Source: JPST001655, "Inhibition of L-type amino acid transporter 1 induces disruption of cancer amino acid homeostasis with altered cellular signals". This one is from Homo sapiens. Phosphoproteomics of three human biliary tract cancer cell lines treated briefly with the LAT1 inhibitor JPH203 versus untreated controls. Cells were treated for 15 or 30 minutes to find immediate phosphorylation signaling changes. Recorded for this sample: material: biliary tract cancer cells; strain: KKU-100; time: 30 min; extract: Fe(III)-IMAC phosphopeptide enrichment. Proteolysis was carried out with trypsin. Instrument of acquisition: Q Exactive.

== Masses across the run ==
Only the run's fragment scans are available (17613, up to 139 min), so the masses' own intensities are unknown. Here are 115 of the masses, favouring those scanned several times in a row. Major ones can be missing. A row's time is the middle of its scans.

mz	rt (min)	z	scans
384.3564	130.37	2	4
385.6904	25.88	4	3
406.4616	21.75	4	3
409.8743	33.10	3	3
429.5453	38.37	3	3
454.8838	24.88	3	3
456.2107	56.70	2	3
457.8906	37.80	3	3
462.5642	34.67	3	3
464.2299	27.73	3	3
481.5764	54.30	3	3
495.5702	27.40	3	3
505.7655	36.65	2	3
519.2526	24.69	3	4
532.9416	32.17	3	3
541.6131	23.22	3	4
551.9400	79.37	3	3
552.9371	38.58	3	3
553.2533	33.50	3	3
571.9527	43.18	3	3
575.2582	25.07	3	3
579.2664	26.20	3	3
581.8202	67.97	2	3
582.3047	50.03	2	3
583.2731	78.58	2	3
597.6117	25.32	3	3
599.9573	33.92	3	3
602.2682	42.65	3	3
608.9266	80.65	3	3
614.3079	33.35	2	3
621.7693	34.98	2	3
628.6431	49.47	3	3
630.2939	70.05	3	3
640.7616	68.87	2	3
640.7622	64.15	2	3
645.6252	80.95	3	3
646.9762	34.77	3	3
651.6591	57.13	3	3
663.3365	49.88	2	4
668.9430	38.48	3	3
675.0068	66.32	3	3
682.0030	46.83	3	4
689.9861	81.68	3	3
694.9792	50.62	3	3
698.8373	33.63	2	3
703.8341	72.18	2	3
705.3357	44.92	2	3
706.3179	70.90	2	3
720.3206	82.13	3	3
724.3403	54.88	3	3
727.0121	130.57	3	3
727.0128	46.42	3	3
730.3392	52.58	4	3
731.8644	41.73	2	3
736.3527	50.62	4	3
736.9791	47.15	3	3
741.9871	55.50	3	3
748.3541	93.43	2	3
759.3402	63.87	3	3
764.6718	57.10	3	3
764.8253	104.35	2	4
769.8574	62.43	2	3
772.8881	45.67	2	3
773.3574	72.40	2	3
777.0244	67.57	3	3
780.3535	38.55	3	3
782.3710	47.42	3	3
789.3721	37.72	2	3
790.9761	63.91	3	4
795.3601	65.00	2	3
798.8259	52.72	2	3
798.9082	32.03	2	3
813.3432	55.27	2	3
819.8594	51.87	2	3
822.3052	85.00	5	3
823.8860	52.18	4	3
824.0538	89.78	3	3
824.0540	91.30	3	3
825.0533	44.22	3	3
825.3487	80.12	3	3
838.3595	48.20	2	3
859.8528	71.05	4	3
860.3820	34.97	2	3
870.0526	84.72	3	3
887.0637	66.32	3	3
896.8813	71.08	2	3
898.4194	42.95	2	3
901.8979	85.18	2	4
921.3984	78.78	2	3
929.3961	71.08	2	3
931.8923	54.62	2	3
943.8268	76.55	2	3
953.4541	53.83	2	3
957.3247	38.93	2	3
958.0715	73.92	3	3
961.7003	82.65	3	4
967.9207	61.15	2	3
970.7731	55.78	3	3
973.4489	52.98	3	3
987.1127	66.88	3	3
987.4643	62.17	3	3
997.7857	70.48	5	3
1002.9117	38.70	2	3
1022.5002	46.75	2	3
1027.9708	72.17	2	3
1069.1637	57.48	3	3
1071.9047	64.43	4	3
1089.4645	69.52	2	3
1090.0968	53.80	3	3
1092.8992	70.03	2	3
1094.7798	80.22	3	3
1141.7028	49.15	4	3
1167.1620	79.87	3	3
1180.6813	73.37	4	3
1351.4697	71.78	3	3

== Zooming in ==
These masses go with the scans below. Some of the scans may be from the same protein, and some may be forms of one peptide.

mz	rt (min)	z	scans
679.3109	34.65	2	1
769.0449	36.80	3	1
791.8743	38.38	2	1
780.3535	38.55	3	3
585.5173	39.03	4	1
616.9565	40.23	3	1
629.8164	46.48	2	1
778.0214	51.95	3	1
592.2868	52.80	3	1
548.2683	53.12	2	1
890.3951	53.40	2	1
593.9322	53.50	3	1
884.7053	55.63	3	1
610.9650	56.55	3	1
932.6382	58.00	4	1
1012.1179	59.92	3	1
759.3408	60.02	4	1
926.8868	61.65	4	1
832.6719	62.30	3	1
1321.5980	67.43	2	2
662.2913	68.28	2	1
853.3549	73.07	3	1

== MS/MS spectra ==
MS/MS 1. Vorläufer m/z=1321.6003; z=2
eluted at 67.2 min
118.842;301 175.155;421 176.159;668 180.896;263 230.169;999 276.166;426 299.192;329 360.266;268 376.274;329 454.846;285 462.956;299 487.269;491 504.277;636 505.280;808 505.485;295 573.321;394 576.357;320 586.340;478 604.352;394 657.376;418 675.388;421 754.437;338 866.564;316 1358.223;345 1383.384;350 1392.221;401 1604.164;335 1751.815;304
Assignments: 276.166 (y(2) +TR) | 504.277 (y(4) +VE) | 505.280 (b(3) +(+229.16)-SST) | 604.352 (b(4) +V) | 675.388 (b(5) +A) | 487.269 (b(3)-18) | 586.340 (b(4)-18) | 657.376 (b(5)-18) | 754.437 (b(6)-18) | 576.357 (a(4)) | 230.169 (tag ion)
Candidates, best first:
#1 (+229.16)-SSTVAPAQPDGAES(+79.97)EWTDVETR	very weak
#2 (+229.16)-SSTVAPAQPDGAESEWT(+79.97)DVETR	very weak
Source protein: Kinesin-like protein KIF23 (KIF23, Q02241), if the peptide is right

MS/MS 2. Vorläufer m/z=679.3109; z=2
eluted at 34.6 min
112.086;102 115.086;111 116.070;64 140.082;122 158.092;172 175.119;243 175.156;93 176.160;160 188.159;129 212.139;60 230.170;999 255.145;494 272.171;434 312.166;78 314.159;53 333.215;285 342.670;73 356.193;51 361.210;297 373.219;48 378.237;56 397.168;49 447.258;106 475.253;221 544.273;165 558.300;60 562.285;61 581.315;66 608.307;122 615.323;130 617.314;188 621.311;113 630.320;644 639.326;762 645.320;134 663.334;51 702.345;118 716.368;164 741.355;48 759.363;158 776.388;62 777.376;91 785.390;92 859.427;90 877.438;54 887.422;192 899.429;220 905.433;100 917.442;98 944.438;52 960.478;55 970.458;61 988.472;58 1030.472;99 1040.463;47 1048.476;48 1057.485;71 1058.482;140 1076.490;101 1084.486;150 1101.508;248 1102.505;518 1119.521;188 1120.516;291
Assignments: 175.119 (y(1) +R) | 272.171 (y(2) +P) | 373.219 (y(3) +T) | 558.300 (y(5) +GQ) | 615.323 (y(6) +G) | 716.368 (y(7) +T) | 361.210 (b(1) +(+229.16)-M) | 475.253 (b(2) +N) | 158.092 (y(1)-17) | 255.145 (y(2)-17) | 356.193 (y(3)-17) | 785.390 (y(8)-98) | 899.429 (y(9)-98) | 544.273 (b(3)-98) | 645.320 (b(4)-98) | 702.345 (b(5)-98) | 759.363 (b(6)-98) | 887.422 (b(7)-98) | 988.472 (b(8)-98) | 333.215 (a(1)) | 447.258 (a(2)) | 630.320 (p-98^2+) | 112.086 (immonium R-17) | 230.170 (tag ion)
Candidates, best first:
#1 (+229.16)-MNS(+79.97)TGGQTPR	strong
#2 (+229.16)-MNST(+79.97)GGQTPR	very weak
Source protein: Protein IWS1 homolog (IWS1, Q96ST2)

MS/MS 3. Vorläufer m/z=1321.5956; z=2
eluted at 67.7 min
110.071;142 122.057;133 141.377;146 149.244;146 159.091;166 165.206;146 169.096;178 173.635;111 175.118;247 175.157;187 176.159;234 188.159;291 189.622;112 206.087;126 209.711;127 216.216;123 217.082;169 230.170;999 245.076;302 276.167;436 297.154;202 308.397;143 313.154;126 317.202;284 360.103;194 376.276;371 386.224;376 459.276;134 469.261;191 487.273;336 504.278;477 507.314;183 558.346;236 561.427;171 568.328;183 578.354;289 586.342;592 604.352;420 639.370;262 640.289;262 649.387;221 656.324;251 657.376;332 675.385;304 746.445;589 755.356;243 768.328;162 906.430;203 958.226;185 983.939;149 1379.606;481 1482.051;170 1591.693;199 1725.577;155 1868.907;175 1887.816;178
Assignments: 175.118 (y(1) +R) | 276.167 (y(2) +T) | 504.278 (y(4) +VE) | 906.430 (y(7) +WTD) | 1379.606 (y(12)) | 1591.693 (y(14) +PD) | 317.202 (b(1) +(+229.16)-S) | 755.356 (b(5)) | 386.224 (b(2)-98) | 487.273 (b(3)-98) | 586.342 (b(4)-98) | 657.376 (b(5)-98) | 297.154 (internal PAQ) | 159.091 (immonium W) | 230.170 (tag ion)
Candidates, best first:
#1 (+229.16)-SS(+79.97)TVAPAQPDGAESEWTDVETR	moderate
#2 (+229.16)-SST(+79.97)VAPAQPDGAESEWTDVETR	very weak
#3 (+229.16)-S(+79.97)STVAPAQPDGAESEWTDVETR	very weak
Source protein: Kinesin-like protein KIF23 (KIF23, Q02241)

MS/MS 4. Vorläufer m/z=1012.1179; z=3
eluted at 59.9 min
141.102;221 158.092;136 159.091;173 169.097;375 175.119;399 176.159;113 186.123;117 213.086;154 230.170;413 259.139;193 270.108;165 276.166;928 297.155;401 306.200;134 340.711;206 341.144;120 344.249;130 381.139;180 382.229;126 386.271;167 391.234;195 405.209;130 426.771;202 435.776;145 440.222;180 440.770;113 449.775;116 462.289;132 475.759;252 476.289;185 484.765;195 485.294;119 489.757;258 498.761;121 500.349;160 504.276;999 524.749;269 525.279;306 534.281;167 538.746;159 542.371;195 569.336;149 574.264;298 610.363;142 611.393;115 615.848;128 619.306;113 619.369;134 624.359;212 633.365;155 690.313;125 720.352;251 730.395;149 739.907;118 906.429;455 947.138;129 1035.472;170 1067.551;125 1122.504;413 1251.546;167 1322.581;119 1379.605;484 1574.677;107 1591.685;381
Assignments: 175.119 (y(1) +R) | 276.166 (y(2) +T) | 405.209 (y(3) +E) | 504.276 (y(4) +V) | 619.306 (y(5) +D) | 720.352 (y(6) +T) | 906.429 (y(7) +W) | 1035.472 (y(8) +E) | 1122.504 (y(9) +S) | 1251.546 (y(10) +E) | 1322.581 (y(11) +A) | 1379.605 (y(12) +G) | 690.313 (y(12)^2+) | 1591.685 (y(14) +PD) | 386.271 (b(1) +(+229.16)-R) | 542.371 (b(2) +R) | 538.746 (b(6)^2+) | 574.264 (b(7)^2+ +A) | 158.092 (y(1)-17) | 259.139 (y(2)-17) | 611.393 (b(3)-98) | 306.200 (b(3)-98^2+) | 440.222 (b(5)-98^2+) | 489.757 (b(6)-98^2+) | 525.279 (b(7)-98^2+) | 141.102 (internal AP-28) | 169.097 (internal AP) | 213.086 (internal PD) | 270.108 (internal PDG) | 297.155 (internal PAQ) | 341.144 (internal QPD) | 159.091 (immonium W) | 230.170 (tag ion)
Candidates, best first:
#1 (+229.16)-RRS(+79.97)S(+79.97)TVAPAQPDGAESEWTDVETR	weak
#2 (+229.16)-RRS(+79.97)ST(+79.97)VAPAQPDGAESEWTDVETR	weak
Source protein: Kinesin-like protein KIF23 (KIF23, Q02241)

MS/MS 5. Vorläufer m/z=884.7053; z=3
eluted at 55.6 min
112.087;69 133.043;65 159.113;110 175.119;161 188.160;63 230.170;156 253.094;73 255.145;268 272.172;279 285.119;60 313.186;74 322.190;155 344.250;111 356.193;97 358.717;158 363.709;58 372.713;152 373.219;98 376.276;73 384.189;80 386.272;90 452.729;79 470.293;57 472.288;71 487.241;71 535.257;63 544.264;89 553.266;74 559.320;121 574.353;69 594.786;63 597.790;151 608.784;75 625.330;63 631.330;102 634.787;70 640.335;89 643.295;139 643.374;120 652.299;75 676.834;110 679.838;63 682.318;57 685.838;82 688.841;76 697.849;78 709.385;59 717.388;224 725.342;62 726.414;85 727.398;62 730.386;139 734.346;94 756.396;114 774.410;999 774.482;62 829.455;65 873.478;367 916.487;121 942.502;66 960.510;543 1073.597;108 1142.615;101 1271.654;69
Assignments: 175.119 (y(1) +R) | 272.172 (y(2) +P) | 373.219 (y(3) +T) | 472.288 (y(4) +V) | 559.320 (y(5) +S) | 717.388 (y(7) +GT) | 774.410 (y(8) +G) | 873.478 (y(9) +V) | 960.510 (y(10) +S) | 1073.597 (y(11) +L) | 386.272 (b(1) +(+229.16)-R) | 574.353 (b(3) +TS) | 255.145 (y(2)-17) | 356.193 (y(3)-17) | 756.396 (y(8)-18) | 942.502 (y(10)-18) | 1142.615 (y(12)-98) | 1271.654 (y(13)-98) | 470.293 (b(2)-17) | 643.374 (b(4)-98) | 322.190 (b(4)-98^2+) | 372.713 (b(5)-98^2+) | 452.729 (b(6)-98^2+) | 112.087 (immonium R-17) | 133.043 (immonium C(cam)) | 230.170 (tag ion)
Candidates, best first:
#1 (+229.16)-RTSS(+79.97)TC(+57.02)S(+79.97)NES(+79.97)LSVGGTSVTPR	strong
Source protein: TBC1 domain family member 4 (TBC1D4, O60343)

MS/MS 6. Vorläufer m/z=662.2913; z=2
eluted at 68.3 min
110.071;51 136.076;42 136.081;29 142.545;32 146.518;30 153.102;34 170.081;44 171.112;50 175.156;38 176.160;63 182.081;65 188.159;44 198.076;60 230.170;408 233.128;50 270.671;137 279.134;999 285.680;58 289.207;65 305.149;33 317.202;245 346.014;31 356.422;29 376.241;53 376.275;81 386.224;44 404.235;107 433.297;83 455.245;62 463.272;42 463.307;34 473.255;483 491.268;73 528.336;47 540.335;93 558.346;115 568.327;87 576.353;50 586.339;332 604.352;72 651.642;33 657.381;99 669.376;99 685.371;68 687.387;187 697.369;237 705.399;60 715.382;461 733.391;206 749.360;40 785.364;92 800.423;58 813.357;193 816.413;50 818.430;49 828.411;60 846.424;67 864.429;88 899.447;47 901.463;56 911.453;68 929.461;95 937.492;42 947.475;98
Assignments: 182.081 (y(1) +Y) | 279.134 (y(2) +P) | 317.202 (b(1) +(+229.16)-S) | 404.235 (b(2) +S) | 491.268 (b(3) +S) | 604.352 (b(4) +L) | 733.391 (b(5) +E) | 864.429 (b(6) +M) | 386.224 (b(2)-18) | 473.255 (b(3)-18) | 586.339 (b(4)-18) | 715.382 (b(5)-18) | 846.424 (b(6)-18) | 947.475 (b(7)-98) | 289.207 (a(1)) | 376.241 (a(2)) | 463.272 (a(3)) | 576.353 (a(4)) | 705.399 (a(5)) | 136.076 (immonium Y) | 230.170 (tag ion)
Candidates, best first:
#1 (+229.16)-SSSLEMT(+79.97)PY	very strong
Source protein: GTPase-activating protein and VPS9 domain-containing protein 1 (GAPVD1, Q14C86)

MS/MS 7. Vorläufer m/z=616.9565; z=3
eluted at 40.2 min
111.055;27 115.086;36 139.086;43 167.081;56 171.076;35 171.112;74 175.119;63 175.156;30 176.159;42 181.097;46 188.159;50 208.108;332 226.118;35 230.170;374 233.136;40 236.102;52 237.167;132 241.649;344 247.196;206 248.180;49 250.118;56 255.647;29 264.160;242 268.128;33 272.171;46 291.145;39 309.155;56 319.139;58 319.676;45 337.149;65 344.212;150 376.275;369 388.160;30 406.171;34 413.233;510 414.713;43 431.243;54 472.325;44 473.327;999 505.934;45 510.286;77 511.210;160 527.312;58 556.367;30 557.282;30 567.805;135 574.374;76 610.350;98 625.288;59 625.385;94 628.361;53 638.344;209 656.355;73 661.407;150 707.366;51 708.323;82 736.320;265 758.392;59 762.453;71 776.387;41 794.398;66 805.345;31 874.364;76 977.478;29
Assignments: 376.275 (y(1) +K(+229.16)) | 473.327 (y(2) +P) | 237.167 (y(2)^2+) | 574.374 (y(3) +T) | 661.407 (y(4) +S) | 762.453 (y(5) +T) | 344.212 (b(1) +(+229.16)-N) | 511.210 (b(2) +S(+79.97)) | 736.320 (b(4) +PQ) | 556.367 (y(3)-18) | 413.233 (b(2)-98) | 510.286 (b(3)-98) | 638.344 (b(4)-98) | 805.345 (b(5)-18) | 708.323 (a(4)) | 226.118 (internal PQ) | 230.170 (tag ion)
Candidates, best first:
#1 (+229.16)-NS(+79.97)PQSS(+79.97)PTSTPK(+229.16)	strong
#2 (+229.16)-NS(+79.97)PQS(+79.97)SPTSTPK(+229.16)	very weak
Source protein: Influenza virus NS1A-binding protein (IVNS1ABP, Q9Y6Y0)

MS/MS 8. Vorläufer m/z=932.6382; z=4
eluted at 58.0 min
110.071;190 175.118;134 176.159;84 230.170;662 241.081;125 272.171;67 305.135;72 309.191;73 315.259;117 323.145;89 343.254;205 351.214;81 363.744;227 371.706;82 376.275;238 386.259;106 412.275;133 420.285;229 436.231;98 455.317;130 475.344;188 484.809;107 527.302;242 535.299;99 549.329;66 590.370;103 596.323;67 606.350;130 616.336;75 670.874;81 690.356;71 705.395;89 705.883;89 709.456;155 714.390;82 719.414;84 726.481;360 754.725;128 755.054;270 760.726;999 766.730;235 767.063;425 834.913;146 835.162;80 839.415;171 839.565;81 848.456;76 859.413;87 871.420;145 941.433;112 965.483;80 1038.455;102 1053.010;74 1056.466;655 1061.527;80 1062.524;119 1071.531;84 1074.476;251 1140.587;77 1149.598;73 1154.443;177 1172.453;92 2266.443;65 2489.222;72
Assignments: 175.118 (y(1) +R) | 272.171 (y(2) +P) | 726.481 (y(4) +PK(+229.16)) | 363.744 (y(4)^2+) | 839.565 (y(5) +L) | 420.285 (y(5)^2+) | 484.809 (y(6)^2+ +E) | 549.329 (y(7)^2+ +E) | 606.350 (y(8)^2+ +N) | 670.874 (y(9)^2+ +E) | 343.254 (b(1) +(+229.16)-I) | 709.456 (y(4)-17) | 412.275 (b(2)-98) | 527.302 (b(3)-98) | 1154.443 (b(8)-98) | 315.259 (a(1)) | 351.214 (internal PPR) | 110.071 (immonium H) | 230.170 (tag ion)
Candidates, best first:
#1 (+229.16)-IS(+79.97)DSES(+79.97)EDPPRHQAS(+79.97)DS(+79.97)ENEELPK(+229.16)PR	weak
#2 (+229.16)-IS(+79.97)DS(+79.97)ESEDPPRHQAS(+79.97)DS(+79.97)ENEELPK(+229.16)PR	weak
#3 (+229.16)-IS(+79.97)DS(+79.97)ES(+79.97)EDPPRHQAS(+79.97)DSENEELPK(+229.16)PR	very weak
Source protein: Protein IWS1 homolog (IWS1, Q96ST2)

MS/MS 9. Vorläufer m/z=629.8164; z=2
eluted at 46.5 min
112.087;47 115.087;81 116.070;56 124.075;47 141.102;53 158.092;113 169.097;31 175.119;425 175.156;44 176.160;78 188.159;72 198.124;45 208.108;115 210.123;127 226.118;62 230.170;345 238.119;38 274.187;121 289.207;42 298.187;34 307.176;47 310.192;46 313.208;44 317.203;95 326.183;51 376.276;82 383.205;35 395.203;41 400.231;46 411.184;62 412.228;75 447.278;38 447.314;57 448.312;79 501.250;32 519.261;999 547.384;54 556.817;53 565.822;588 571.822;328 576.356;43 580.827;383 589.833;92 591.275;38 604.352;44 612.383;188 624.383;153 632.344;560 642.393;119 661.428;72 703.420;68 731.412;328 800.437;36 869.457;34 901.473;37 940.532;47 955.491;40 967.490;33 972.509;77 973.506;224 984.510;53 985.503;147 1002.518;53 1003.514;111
Assignments: 175.119 (y(1) +R) | 274.187 (y(2) +V) | 317.203 (b(1) +(+229.16)-S) | 519.261 (b(3) +SD) | 632.344 (b(4) +I) | 731.412 (b(5) +V) | 158.092 (y(1)-17) | 642.393 (y(6)-98) | 501.250 (b(3)-18) | 800.437 (b(6)-18) | 289.207 (a(1)) | 604.352 (a(4)) | 703.420 (a(5)) | 580.827 (p-98^2+) | 112.087 (immonium R-17) | 230.170 (tag ion)
Candidates, best first:
#1 (+229.16)-SSDIVSS(+79.97)VR	weak
#2 (+229.16)-SSDIVS(+79.97)SVR	weak
Source protein: GTPase-activating protein and VPS9 domain-containing protein 1 (GAPVD1, Q14C86)

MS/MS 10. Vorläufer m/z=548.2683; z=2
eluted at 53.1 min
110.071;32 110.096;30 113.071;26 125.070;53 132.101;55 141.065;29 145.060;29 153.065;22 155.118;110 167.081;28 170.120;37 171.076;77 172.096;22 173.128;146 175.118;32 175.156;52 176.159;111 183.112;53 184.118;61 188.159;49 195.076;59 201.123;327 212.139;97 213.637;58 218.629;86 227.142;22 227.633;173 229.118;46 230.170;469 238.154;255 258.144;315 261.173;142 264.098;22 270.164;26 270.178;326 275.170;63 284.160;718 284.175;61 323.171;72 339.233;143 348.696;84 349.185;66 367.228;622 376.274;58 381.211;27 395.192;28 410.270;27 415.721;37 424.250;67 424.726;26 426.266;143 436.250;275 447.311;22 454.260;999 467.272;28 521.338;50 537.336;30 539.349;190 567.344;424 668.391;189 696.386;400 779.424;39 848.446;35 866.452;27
Assignments: 132.101 (y(1) +L) | 367.228 (b(1) +(+229.16)-H) | 454.260 (b(2) +S) | 567.344 (b(3) +L) | 696.386 (b(4) +E) | 348.696 (b(4)^2+) | 201.123 (y(2)-98) | 436.250 (b(2)-18) | 779.424 (b(5)-18) | 866.452 (b(6)-98) | 339.233 (a(1)) | 426.266 (a(2)) | 539.349 (a(3)) | 668.391 (a(4)) | 110.071 (immonium H) | 230.170 (tag ion)
Candidates, best first:
#1 (+229.16)-HSLETS(+79.97)L	strong
#2 (+229.16)-HSLET(+79.97)SL	very weak
Source protein: Plasma membrane calcium-transporting ATPase 1 (ATP2B1, P20020) (or a close relative)

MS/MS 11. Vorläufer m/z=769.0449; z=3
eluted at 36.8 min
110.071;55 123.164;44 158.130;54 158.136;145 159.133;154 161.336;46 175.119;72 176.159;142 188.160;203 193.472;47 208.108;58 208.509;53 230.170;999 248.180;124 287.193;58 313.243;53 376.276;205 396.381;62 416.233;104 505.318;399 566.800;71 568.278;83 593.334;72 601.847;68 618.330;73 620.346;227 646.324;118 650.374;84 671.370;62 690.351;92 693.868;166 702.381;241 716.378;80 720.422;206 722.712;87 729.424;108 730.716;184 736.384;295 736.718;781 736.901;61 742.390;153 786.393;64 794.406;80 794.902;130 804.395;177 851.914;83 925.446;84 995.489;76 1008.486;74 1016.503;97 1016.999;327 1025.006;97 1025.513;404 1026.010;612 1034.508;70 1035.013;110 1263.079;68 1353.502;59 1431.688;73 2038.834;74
Assignments: 376.276 (y(1) +K(+229.16)) | 505.318 (y(2) +E) | 620.346 (y(3) +D) | 287.193 (b(1) +(+229.16)-G) | 416.233 (b(2) +E) | 646.324 (b(4) +TE) | 702.381 (b(8)^2+) | 804.395 (y(5)-98) | 693.868 (b(8)-17^2+) | 794.406 (b(10)-98^2+) | 851.914 (b(11)-98^2+) | 618.330 (a(4)) | 736.384 (p-98^3+) | 230.170 (tag ion) | 794.902 (b(10)-98^2+ 13C)
Candidates, best first:
#1 (+229.16)-GETEERK(+229.16)DS(+79.97)DDEK(+229.16)	very strong
Source protein: GTPase-activating protein and VPS9 domain-containing protein 1 (GAPVD1, Q14C86)

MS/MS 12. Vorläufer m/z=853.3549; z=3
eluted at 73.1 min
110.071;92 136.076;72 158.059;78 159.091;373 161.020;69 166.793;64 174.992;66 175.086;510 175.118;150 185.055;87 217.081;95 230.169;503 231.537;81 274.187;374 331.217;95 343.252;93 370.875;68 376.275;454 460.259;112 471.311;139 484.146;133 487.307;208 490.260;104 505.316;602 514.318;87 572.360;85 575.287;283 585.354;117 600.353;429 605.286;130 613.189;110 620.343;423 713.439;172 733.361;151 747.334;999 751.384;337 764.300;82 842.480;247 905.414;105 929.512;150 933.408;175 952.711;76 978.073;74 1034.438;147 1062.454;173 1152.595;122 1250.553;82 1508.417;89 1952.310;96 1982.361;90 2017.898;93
Assignments: 175.118 (y(1) +R) | 274.187 (y(2) +V) | 490.260 (y(4) +TD) | 605.286 (y(5) +D) | 343.252 (b(1) +(+229.16)-L) | 471.311 (b(2) +Q) | 600.353 (b(3) +E) | 713.439 (b(4) +L) | 842.480 (b(5) +E) | 929.512 (b(6) +S) | 1034.438 (y(10)-98) | 572.360 (a(3)) | 230.169 (tag ion)
Candidates, best first:
#1 (+229.16)-LQELESC(+57.02)S(+79.97)GLGS(+79.97)TSDDTDVR	weak
#2 (+229.16)-LQELESC(+57.02)S(+79.97)GLGSTS(+79.97)DDTDVR	very weak
#3 (+229.16)-LQELESC(+57.02)S(+79.97)GLGST(+79.97)SDDTDVR	very weak
Source protein: GTPase-activating protein and VPS9 domain-containing protein 1 (GAPVD1, Q14C86)

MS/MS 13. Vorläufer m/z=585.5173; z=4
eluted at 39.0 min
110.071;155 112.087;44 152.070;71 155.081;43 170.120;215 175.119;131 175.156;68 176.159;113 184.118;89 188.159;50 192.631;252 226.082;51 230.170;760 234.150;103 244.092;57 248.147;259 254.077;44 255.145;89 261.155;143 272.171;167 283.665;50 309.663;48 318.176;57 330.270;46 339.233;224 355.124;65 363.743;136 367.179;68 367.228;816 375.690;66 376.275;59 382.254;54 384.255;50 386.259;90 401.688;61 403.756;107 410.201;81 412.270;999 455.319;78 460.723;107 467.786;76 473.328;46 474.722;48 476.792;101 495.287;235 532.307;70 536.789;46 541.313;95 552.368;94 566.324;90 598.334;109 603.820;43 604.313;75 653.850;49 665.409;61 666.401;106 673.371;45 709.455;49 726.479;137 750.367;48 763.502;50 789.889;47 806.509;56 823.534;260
Assignments: 175.119 (y(1) +R) | 272.171 (y(2) +P) | 726.479 (y(4) +PK(+229.16)) | 363.743 (y(4)^2+) | 823.534 (y(5) +P) | 412.270 (y(5)^2+) | 476.792 (y(6)^2+ +E) | 541.313 (y(7)^2+ +E) | 598.334 (y(8)^2+ +N) | 367.228 (b(1) +(+229.16)-H) | 184.118 (b(1)^2+) | 495.287 (b(2) +Q) | 248.147 (b(2)^2+) | 566.324 (b(3) +A) | 283.665 (b(3)^2+) | 255.145 (y(2)-17) | 709.455 (y(4)-17) | 806.509 (y(5)-17) | 403.756 (y(5)-17^2+) | 467.786 (y(6)-18^2+) | 532.307 (y(7)-18^2+) | 653.850 (y(9)-18^2+) | 318.176 (b(4)-98^2+) | 750.367 (b(5)-98) | 375.690 (b(5)-98^2+) | 339.233 (a(1)) | 226.082 (internal EN-18) | 244.092 (internal EN) | 455.319 (internal PK(+229.16)) | 552.368 (internal PPK(+229.16)) | 110.071 (immonium H) | 112.087 (immonium R-17) | 230.170 (tag ion)
Candidates, best first:
#1 (+229.16)-HQAS(+79.97)DS(+79.97)ENEEPPK(+229.16)PR	very strong
Source protein: Protein IWS1 homolog (IWS1, Q96ST2)

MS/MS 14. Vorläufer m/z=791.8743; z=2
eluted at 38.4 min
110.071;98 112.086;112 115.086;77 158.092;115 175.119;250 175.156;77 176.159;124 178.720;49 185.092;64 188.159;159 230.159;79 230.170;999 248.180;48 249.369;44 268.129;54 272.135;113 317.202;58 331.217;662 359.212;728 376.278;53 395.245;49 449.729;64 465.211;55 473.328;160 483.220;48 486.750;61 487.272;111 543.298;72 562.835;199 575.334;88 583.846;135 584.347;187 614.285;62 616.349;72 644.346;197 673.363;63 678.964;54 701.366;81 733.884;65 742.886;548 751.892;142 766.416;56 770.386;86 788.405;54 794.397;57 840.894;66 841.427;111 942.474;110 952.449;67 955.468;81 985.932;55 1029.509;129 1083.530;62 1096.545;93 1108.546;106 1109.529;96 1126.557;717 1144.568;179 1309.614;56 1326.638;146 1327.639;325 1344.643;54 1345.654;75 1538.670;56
Assignments: 175.119 (y(1) +R) | 701.366 (y(7)) | 359.212 (b(1) +(+229.16)-E) | 543.298 (b(3) +PS) | 644.346 (b(4) +T) | 158.092 (y(1)-17) | 272.135 (y(2)-17) | 770.386 (y(8)-98) | 942.474 (y(10)-98) | 1029.509 (y(11)-98) | 1126.557 (y(12)-98) | 841.427 (b(7)-98) | 955.468 (b(9)-98) | 1083.530 (b(10)-98) | 331.217 (a(1)) | 616.349 (a(4)) | 742.886 (p-98^2+) | 185.092 (internal PS) | 112.086 (immonium R-17) | 230.170 (tag ion)
Candidates, best first:
#1 (+229.16)-EPSTAS(+79.97)GGGQLNR	weak
#2 (+229.16)-EPST(+79.97)ASGGGQLNR	weak
Source protein: RAB11-binding protein RELCH (RELCH, Q9P260)

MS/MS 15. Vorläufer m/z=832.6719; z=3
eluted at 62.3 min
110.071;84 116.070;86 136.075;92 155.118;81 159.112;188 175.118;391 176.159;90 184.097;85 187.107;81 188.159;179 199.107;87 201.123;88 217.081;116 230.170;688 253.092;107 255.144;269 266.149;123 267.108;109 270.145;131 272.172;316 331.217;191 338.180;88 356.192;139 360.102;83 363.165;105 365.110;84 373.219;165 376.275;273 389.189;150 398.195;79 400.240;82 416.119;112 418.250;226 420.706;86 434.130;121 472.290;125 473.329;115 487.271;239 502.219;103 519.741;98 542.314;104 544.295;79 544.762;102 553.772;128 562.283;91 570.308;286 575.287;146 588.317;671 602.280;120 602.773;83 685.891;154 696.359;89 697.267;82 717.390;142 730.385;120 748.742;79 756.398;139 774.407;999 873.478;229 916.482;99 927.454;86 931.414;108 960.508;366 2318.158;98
Relative to scan 5, the neutral mass is about 156.10 Da lighter. Recurring here: scan 5's y(1), y(2), y(3), y(4), y(7), y(8), y(9) and y(10). Shifted by that mass: that scan's b(3) to 418.250 (b(2) here).
Assignments: 175.118 (y(1) +R) | 272.172 (y(2) +P) | 373.219 (y(3) +T) | 472.290 (y(4) +V) | 717.390 (y(7) +GTS) | 774.407 (y(8) +G) | 873.478 (y(9) +V) | 960.508 (y(10) +S) | 331.217 (b(1) +(+229.16)-T) | 418.250 (b(2) +S) | 255.144 (y(2)-17) | 356.192 (y(3)-17) | 756.398 (y(8)-18) | 400.240 (b(2)-18) | 487.271 (b(3)-98) | 588.317 (b(4)-98) | 159.112 (internal SV-28) | 187.107 (internal SV) | 199.107 (internal TP) | 201.123 (internal LS) | 230.170 (tag ion)
Candidates, best first:
#1 (+229.16)-TSS(+79.97)TC(+57.02)S(+79.97)NES(+79.97)LSVGGTSVTPR	moderate
#2 (+229.16)-TSST(+79.97)C(+57.02)S(+79.97)NES(+79.97)LSVGGTSVTPR	very weak
Source protein: TBC1 domain family member 4 (TBC1D4, O60343)

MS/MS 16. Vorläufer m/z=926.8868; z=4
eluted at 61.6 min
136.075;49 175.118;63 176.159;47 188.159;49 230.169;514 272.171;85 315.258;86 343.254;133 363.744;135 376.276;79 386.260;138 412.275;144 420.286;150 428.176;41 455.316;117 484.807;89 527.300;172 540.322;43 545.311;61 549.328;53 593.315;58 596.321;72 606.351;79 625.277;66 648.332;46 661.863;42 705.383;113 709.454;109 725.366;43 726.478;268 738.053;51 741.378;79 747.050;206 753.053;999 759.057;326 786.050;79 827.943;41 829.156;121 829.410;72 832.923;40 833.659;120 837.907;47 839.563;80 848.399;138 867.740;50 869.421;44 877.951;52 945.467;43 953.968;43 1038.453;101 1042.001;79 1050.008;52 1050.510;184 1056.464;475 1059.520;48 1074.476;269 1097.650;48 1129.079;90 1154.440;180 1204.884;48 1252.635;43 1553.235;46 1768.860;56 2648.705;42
Assignments: 175.118 (y(1) +R) | 272.171 (y(2) +P) | 726.478 (y(4) +PK(+229.16)) | 363.744 (y(4)^2+) | 839.563 (y(5) +L) | 420.286 (y(5)^2+) | 484.807 (y(6)^2+ +E) | 1097.650 (y(7) +E) | 549.328 (y(7)^2+) | 606.351 (y(8)^2+ +N) | 343.254 (b(1) +(+229.16)-I) | 625.277 (b(3) +S(+79.97)D) | 709.454 (y(4)-17) | 540.322 (y(7)-18^2+) | 661.863 (y(9)-18^2+) | 705.383 (y(10)-98^2+) | 412.275 (b(2)-98) | 527.300 (b(3)-98) | 1154.440 (b(8)-98) | 315.258 (a(1)) | 593.315 (internal PPRNQ) | 230.169 (tag ion)
Candidates, best first:
#1 (+229.16)-IS(+79.97)DS(+79.97)ESEDPPRNQAS(+79.97)DS(+79.97)ENEELPK(+229.16)PR	weak
#2 (+229.16)-IS(+79.97)DSES(+79.97)EDPPRNQAS(+79.97)DS(+79.97)ENEELPK(+229.16)PR	very weak
Source protein: Protein IWS1 homolog (IWS1, Q96ST2)

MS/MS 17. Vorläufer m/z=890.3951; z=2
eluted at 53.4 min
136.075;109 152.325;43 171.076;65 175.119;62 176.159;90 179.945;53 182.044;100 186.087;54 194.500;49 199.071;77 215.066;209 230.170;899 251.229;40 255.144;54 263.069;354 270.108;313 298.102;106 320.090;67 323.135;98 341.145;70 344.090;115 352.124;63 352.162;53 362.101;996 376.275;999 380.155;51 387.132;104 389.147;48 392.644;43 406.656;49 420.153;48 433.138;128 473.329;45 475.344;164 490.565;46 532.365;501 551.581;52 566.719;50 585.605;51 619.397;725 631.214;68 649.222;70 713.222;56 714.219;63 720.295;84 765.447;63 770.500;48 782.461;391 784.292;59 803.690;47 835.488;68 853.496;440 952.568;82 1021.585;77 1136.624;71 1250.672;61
Assignments: 376.275 (y(1) +K(+229.16)) | 475.344 (y(2) +V) | 532.365 (y(3) +G) | 619.397 (y(4) +S) | 782.461 (y(5) +Y) | 853.496 (y(6) +A) | 952.568 (y(7) +V) | 215.066 (b(2) +(+42.01)-GD) | 362.101 (b(3) +M(+15.99)) | 433.138 (b(4) +A) | 835.488 (y(6)-18) | 1021.585 (y(8)-98) | 298.102 (b(3)-64) | 344.090 (b(3)-18) | 186.087 (internal AN) | 263.069 (internal DM(+15.99)) | 136.075 (immonium Y) | 230.170 (tag ion)
Candidates, best first:
#1 (+42.01)-GDM(+15.99)ANNS(+79.97)VAYSGVK(+229.16)	very strong
Source protein: Plasma membrane calcium-transporting ATPase 1 (ATP2B1, P20020)

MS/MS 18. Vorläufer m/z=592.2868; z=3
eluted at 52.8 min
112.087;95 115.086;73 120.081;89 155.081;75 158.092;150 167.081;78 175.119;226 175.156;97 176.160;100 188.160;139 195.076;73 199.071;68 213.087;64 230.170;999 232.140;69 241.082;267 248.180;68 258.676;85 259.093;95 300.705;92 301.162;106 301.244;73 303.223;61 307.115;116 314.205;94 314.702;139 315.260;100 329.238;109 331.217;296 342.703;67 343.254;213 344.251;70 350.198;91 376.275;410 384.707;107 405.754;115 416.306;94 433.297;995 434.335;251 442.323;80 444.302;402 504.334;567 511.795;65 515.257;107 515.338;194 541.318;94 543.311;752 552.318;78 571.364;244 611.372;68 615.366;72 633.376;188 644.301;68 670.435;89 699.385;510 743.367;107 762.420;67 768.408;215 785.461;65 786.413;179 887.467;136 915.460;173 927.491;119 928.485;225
Assignments: 376.275 (y(1) +K(+229.16)) | 433.297 (y(2) +G) | 504.334 (y(3) +A) | 633.376 (y(4) +E) | 762.420 (y(5) +E) | 331.217 (b(1) +(+229.16)-T) | 444.302 (b(2) +I) | 515.338 (b(3) +A) | 615.366 (y(4)-18) | 699.385 (b(5)-98) | 786.413 (b(6)-98) | 915.460 (b(7)-98) | 303.223 (a(1)) | 416.306 (a(2)) | 230.170 (tag ion)
Candidates, best first:
#1 (+229.16)-TIAS(+79.97)DSEEEAGK(+229.16)	strong
Source protein: Protein IWS1 homolog (IWS1, Q96ST2)

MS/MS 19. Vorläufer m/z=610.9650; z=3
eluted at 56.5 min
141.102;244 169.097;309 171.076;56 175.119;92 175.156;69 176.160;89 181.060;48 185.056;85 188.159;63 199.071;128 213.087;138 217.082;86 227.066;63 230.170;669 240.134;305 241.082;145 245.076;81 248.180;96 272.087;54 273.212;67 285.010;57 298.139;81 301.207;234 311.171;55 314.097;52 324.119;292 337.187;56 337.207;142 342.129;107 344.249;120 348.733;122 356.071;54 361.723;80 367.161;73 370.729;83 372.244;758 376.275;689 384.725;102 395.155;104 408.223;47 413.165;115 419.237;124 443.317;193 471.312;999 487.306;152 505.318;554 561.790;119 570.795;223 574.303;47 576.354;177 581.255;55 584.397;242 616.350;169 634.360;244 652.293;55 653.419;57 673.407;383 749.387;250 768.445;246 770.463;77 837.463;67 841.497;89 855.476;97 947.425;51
Assignments: 376.275 (y(1) +K(+229.16)) | 505.318 (y(2) +E) | 634.360 (y(3) +E) | 749.387 (y(4) +D) | 301.207 (b(1) +(+229.16)-A) | 372.244 (b(2) +A) | 471.312 (b(3) +V) | 584.397 (b(4) +L) | 487.306 (y(2)-18) | 616.350 (y(3)-18) | 653.419 (b(5)-98) | 768.445 (b(6)-98) | 855.476 (b(7)-98) | 273.212 (a(1)) | 344.249 (a(2)) | 443.317 (a(3)) | 199.071 (internal SE-18) | 217.082 (internal SE) | 227.066 (internal ED-18) | 245.076 (internal ED) | 230.170 (tag ion)
Candidates, best first:
#1 (+229.16)-AAVLS(+79.97)DSEDEEK(+229.16)	strong
Source protein: Protein IWS1 homolog (IWS1, Q96ST2)

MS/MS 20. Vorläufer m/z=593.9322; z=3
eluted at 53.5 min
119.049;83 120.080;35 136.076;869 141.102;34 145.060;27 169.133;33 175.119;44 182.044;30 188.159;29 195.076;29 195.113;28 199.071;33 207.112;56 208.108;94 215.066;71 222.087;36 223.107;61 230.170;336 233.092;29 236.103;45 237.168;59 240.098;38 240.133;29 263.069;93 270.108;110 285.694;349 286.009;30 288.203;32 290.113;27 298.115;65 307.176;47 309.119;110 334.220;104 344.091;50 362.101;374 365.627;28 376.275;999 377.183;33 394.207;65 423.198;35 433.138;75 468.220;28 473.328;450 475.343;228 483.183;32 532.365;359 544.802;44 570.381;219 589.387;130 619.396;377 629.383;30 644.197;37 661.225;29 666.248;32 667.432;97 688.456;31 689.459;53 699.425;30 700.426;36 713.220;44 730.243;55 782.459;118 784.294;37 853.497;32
The same neutral mass as scan 17, at another charge and at about the same time. Recurring here: that scan's b(3), b(4), y(1), y(2), y(3), y(4), y(5) and y(6).
Assignments: 376.275 (y(1) +K(+229.16)) | 475.343 (y(2) +V) | 532.365 (y(3) +G) | 619.396 (y(4) +S) | 782.459 (y(5) +Y) | 853.497 (y(6) +A) | 215.066 (b(2) +(+42.01)-GD) | 362.101 (b(3) +M(+15.99)) | 433.138 (b(4) +A) | 661.225 (b(6) +NN) | 344.091 (b(3)-18) | 483.183 (b(5)-64) | 644.197 (b(6)-17) | 730.243 (b(7)-98) | 145.060 (internal SG) | 263.069 (internal DM(+15.99)) | 136.076 (immonium Y) | 230.170 (tag ion)
Candidates, best first:
#1 (+42.01)-GDM(+15.99)ANNS(+79.97)VAYSGVK(+229.16)	very strong
Source protein: Plasma membrane calcium-transporting ATPase 1 (ATP2B1, P20020)

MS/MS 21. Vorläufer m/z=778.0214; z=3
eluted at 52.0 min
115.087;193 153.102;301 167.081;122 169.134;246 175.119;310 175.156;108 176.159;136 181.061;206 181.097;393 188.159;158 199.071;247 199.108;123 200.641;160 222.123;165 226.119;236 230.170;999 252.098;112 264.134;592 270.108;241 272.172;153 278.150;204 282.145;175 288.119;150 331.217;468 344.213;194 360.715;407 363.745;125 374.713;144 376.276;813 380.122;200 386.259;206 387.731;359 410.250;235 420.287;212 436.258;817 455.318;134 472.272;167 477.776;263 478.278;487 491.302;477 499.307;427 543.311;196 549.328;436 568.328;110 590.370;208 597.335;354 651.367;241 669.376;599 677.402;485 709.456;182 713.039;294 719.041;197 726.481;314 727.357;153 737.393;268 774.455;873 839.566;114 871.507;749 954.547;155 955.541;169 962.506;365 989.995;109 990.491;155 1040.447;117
Assignments: 175.119 (y(1) +R) | 272.172 (y(2) +P) | 726.481 (y(4) +PK(+229.16)) | 363.745 (y(4)^2+) | 839.566 (y(5) +L) | 420.287 (y(5)^2+) | 549.328 (y(7)^2+ +EE) | 344.213 (b(1) +(+229.16)-N) | 472.272 (b(2) +Q) | 543.311 (b(3) +A) | 709.456 (y(4)-17) | 727.357 (b(5)-98) | 230.170 (tag ion)
Candidates, best first:
#1 (+229.16)-NQAS(+79.97)DS(+79.97)ENEELPK(+229.16)PR	strong
Source protein: Protein IWS1 homolog (IWS1, Q96ST2)

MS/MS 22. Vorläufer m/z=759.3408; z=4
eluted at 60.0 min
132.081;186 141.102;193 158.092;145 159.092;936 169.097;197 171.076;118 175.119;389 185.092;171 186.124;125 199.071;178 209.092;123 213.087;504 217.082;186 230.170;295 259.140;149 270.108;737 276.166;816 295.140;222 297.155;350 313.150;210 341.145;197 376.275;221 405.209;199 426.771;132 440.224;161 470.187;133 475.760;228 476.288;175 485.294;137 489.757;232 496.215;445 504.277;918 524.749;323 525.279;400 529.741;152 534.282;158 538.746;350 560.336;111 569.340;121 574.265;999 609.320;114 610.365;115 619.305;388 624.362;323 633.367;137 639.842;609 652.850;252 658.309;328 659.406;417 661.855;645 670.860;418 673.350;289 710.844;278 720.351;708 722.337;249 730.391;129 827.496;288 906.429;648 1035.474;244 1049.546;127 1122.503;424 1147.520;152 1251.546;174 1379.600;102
Assignments: 175.119 (y(1) +R) | 276.166 (y(2) +T) | 405.209 (y(3) +E) | 504.277 (y(4) +V) | 619.305 (y(5) +D) | 720.351 (y(6) +T) | 906.429 (y(7) +W) | 1035.474 (y(8) +E) | 1122.503 (y(9) +S) | 1251.546 (y(10) +E) | 1379.600 (y(12) +GA) | 538.746 (b(6)^2+) | 1147.520 (b(7) +A) | 574.265 (b(7)^2+) | 658.309 (b(9)^2+ +PA) | 722.337 (b(10)^2+ +Q) | 158.092 (y(1)-17) | 259.140 (y(2)-17) | 440.224 (b(5)-98^2+) | 489.757 (b(6)-98^2+) | 529.741 (b(6)-18^2+) | 1049.546 (b(7)-98) | 525.279 (b(7)-98^2+) | 609.320 (b(9)-98^2+) | 673.350 (b(10)-98^2+) | 141.102 (internal AP-28) | 169.097 (internal AP) | 185.092 (internal PD-28) | 199.071 (internal ES-18) | 213.087 (internal PD) | 217.082 (internal ES) | 270.108 (internal PDG) | 297.155 (internal PAQ) | 341.145 (internal QPD) | 470.187 (internal PDGAE) | 159.092 (immonium W) | 230.170 (tag ion)
Candidates, best first:
#1 (+229.16)-RRS(+79.97)S(+79.97)TVAPAQPDGAESEWTDVETR	weak
#2 (+229.16)-RRSS(+79.97)T(+79.97)VAPAQPDGAESEWTDVETR	very weak
#3 (+229.16)-RRS(+79.97)ST(+79.97)VAPAQPDGAESEWTDVETR	very weak
Source protein: Kinesin-like protein KIF23 (KIF23, Q02241)

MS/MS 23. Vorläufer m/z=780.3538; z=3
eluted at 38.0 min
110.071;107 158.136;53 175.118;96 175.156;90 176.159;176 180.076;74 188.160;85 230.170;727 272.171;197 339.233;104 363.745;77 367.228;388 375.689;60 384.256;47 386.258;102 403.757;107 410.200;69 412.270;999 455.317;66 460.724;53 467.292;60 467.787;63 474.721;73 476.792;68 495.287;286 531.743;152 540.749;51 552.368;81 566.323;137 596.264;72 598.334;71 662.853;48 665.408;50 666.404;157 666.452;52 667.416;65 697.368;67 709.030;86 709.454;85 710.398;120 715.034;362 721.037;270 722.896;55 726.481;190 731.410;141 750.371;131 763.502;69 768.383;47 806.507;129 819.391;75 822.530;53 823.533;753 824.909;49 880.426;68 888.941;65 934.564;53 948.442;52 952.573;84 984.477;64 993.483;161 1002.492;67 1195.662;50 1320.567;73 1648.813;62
The same neutral mass as scan 13, in a different charge state. The peaks in common include that scan's y(1), y(2), y(4), y(4)^2+, y(5), y(5)^2+, y(6)^2+ and y(8)^2+.
Assignments: 175.118 (y(1) +R) | 272.171 (y(2) +P) | 726.481 (y(4) +PK(+229.16)) | 363.745 (y(4)^2+) | 823.533 (y(5) +P) | 412.270 (y(5)^2+) | 952.573 (y(6) +E) | 476.792 (y(6)^2+) | 1195.662 (y(8) +NE) | 598.334 (y(8)^2+) | 662.853 (y(9)^2+ +E) | 367.228 (b(1) +(+229.16)-H) | 495.287 (b(2) +Q) | 566.323 (b(3) +A) | 709.454 (y(4)-17) | 806.507 (y(5)-17) | 403.757 (y(5)-17^2+) | 934.564 (y(6)-18) | 467.787 (y(6)-18^2+) | 697.368 (y(10)-98^2+) | 750.371 (b(5)-98) | 375.689 (b(5)-98^2+) | 339.233 (a(1)) | 467.292 (a(2)) | 455.317 (internal PK(+229.16)) | 552.368 (internal PPK(+229.16)) | 110.071 (immonium H) | 230.170 (tag ion)
Candidates, best first:
#1 (+229.16)-HQAS(+79.97)DS(+79.97)ENEEPPK(+229.16)PR	very strong
Source protein: Protein IWS1 homolog (IWS1, Q96ST2)

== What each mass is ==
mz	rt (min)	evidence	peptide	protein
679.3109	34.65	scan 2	(+229.16)-MNS(+79.97)TGGQTPR (site uncertain)	IWS1
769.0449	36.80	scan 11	(+229.16)-GETEERK(+229.16)DS(+79.97)DDEK(+229.16)	GAPVD1
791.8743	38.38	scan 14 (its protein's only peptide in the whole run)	(+229.16)-EPSTAS(+79.97)GGGQLNR (site uncertain)	RELCH (rests on one peptide)
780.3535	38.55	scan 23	(+229.16)-HQAS(+79.97)DS(+79.97)ENEEPPK(+229.16)PR	IWS1
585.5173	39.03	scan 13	(+229.16)-HQAS(+79.97)DS(+79.97)ENEEPPK(+229.16)PR	IWS1
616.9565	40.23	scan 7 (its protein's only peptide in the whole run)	(+229.16)-NS(+79.97)PQSS(+79.97)PTSTPK(+229.16) (site uncertain)	IVNS1ABP (rests on one peptide)
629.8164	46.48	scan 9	(+229.16)-SSDIVSS(+79.97)VR (site uncertain)	GAPVD1
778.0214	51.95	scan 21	(+229.16)-NQAS(+79.97)DS(+79.97)ENEELPK(+229.16)PR	IWS1
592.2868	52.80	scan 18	(+229.16)-TIAS(+79.97)DSEEEAGK(+229.16)	IWS1
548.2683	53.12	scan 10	(+229.16)-HSLETS(+79.97)L (site uncertain)	ATP2B1 (or a close relative)
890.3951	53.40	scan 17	(+42.01)-GDM(+15.99)ANNS(+79.97)VAYSGVK(+229.16)	ATP2B1
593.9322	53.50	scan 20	(+42.01)-GDM(+15.99)ANNS(+79.97)VAYSGVK(+229.16)	ATP2B1
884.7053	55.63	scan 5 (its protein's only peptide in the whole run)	(+229.16)-RTSS(+79.97)TC(+57.02)S(+79.97)NES(+79.97)LSVGGTSVTPR	TBC1D4 (rests on one peptide)
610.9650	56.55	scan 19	(+229.16)-AAVLS(+79.97)DSEDEEK(+229.16)	IWS1
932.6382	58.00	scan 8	(+229.16)-IS(+79.97)DSES(+79.97)EDPPRHQAS(+79.97)DS(+79.97)ENEELPK(+229.16)PR (site uncertain)	IWS1
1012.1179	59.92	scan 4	(+229.16)-RRS(+79.97)S(+79.97)TVAPAQPDGAESEWTDVETR (site uncertain)	KIF23
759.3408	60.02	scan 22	(+229.16)-RRS(+79.97)S(+79.97)TVAPAQPDGAESEWTDVETR (site uncertain)	KIF23
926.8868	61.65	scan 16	(+229.16)-IS(+79.97)DS(+79.97)ESEDPPRNQAS(+79.97)DS(+79.97)ENEELPK(+229.16)PR (site uncertain)	IWS1
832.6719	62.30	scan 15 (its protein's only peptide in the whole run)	(+229.16)-TSS(+79.97)TC(+57.02)S(+79.97)NES(+79.97)LSVGGTSVTPR (site uncertain)	TBC1D4 (rests on one peptide)
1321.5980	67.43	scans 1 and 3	(+229.16)-SS(+79.97)TVAPAQPDGAESEWTDVETR (site uncertain)	KIF23
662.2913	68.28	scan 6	(+229.16)-SSSLEMT(+79.97)PY	GAPVD1
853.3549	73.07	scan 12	(+229.16)-LQELESC(+57.02)S(+79.97)GLGS(+79.97)TSDDTDVR (site uncertain)	GAPVD1

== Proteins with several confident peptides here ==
- Scans 2, 8, 13, 16, 18, 19, 21 and 23: 7 peptides of Protein IWS1 homolog (IWS1, Q96ST2). These scans cover residues 193-207, 247-298, 394-405, 435-446 and 718-727 of its 819 residues.
- Scans 3, 4 and 22: 2 peptides of Kinesin-like protein KIF23 (KIF23, Q02241). These scans cover residues 909-932 of its 960 residues. Scan 1 may belong here too.
- Scans 5 and 15: 2 peptides of TBC1 domain family member 4 (TBC1D4, O60343). These scans cover residues 748-768 of its 1298 residues.
- Scans 6, 9, 11 and 12: 4 peptides of GTPase-activating protein and VPS9 domain-containing protein 1 (GAPVD1, Q14C86). These scans cover residues 452-460, 735-754, 902-910 and 958-970 of its 1478 residues.
- Scans 10, 17 and 20: 2 peptides of Plasma membrane calcium-transporting ATPase 1 (ATP2B1, P20020). These scans cover residues 2-15 and 1214-1220 of its 1220 residues. 1 of the peptides could also come from a close relative.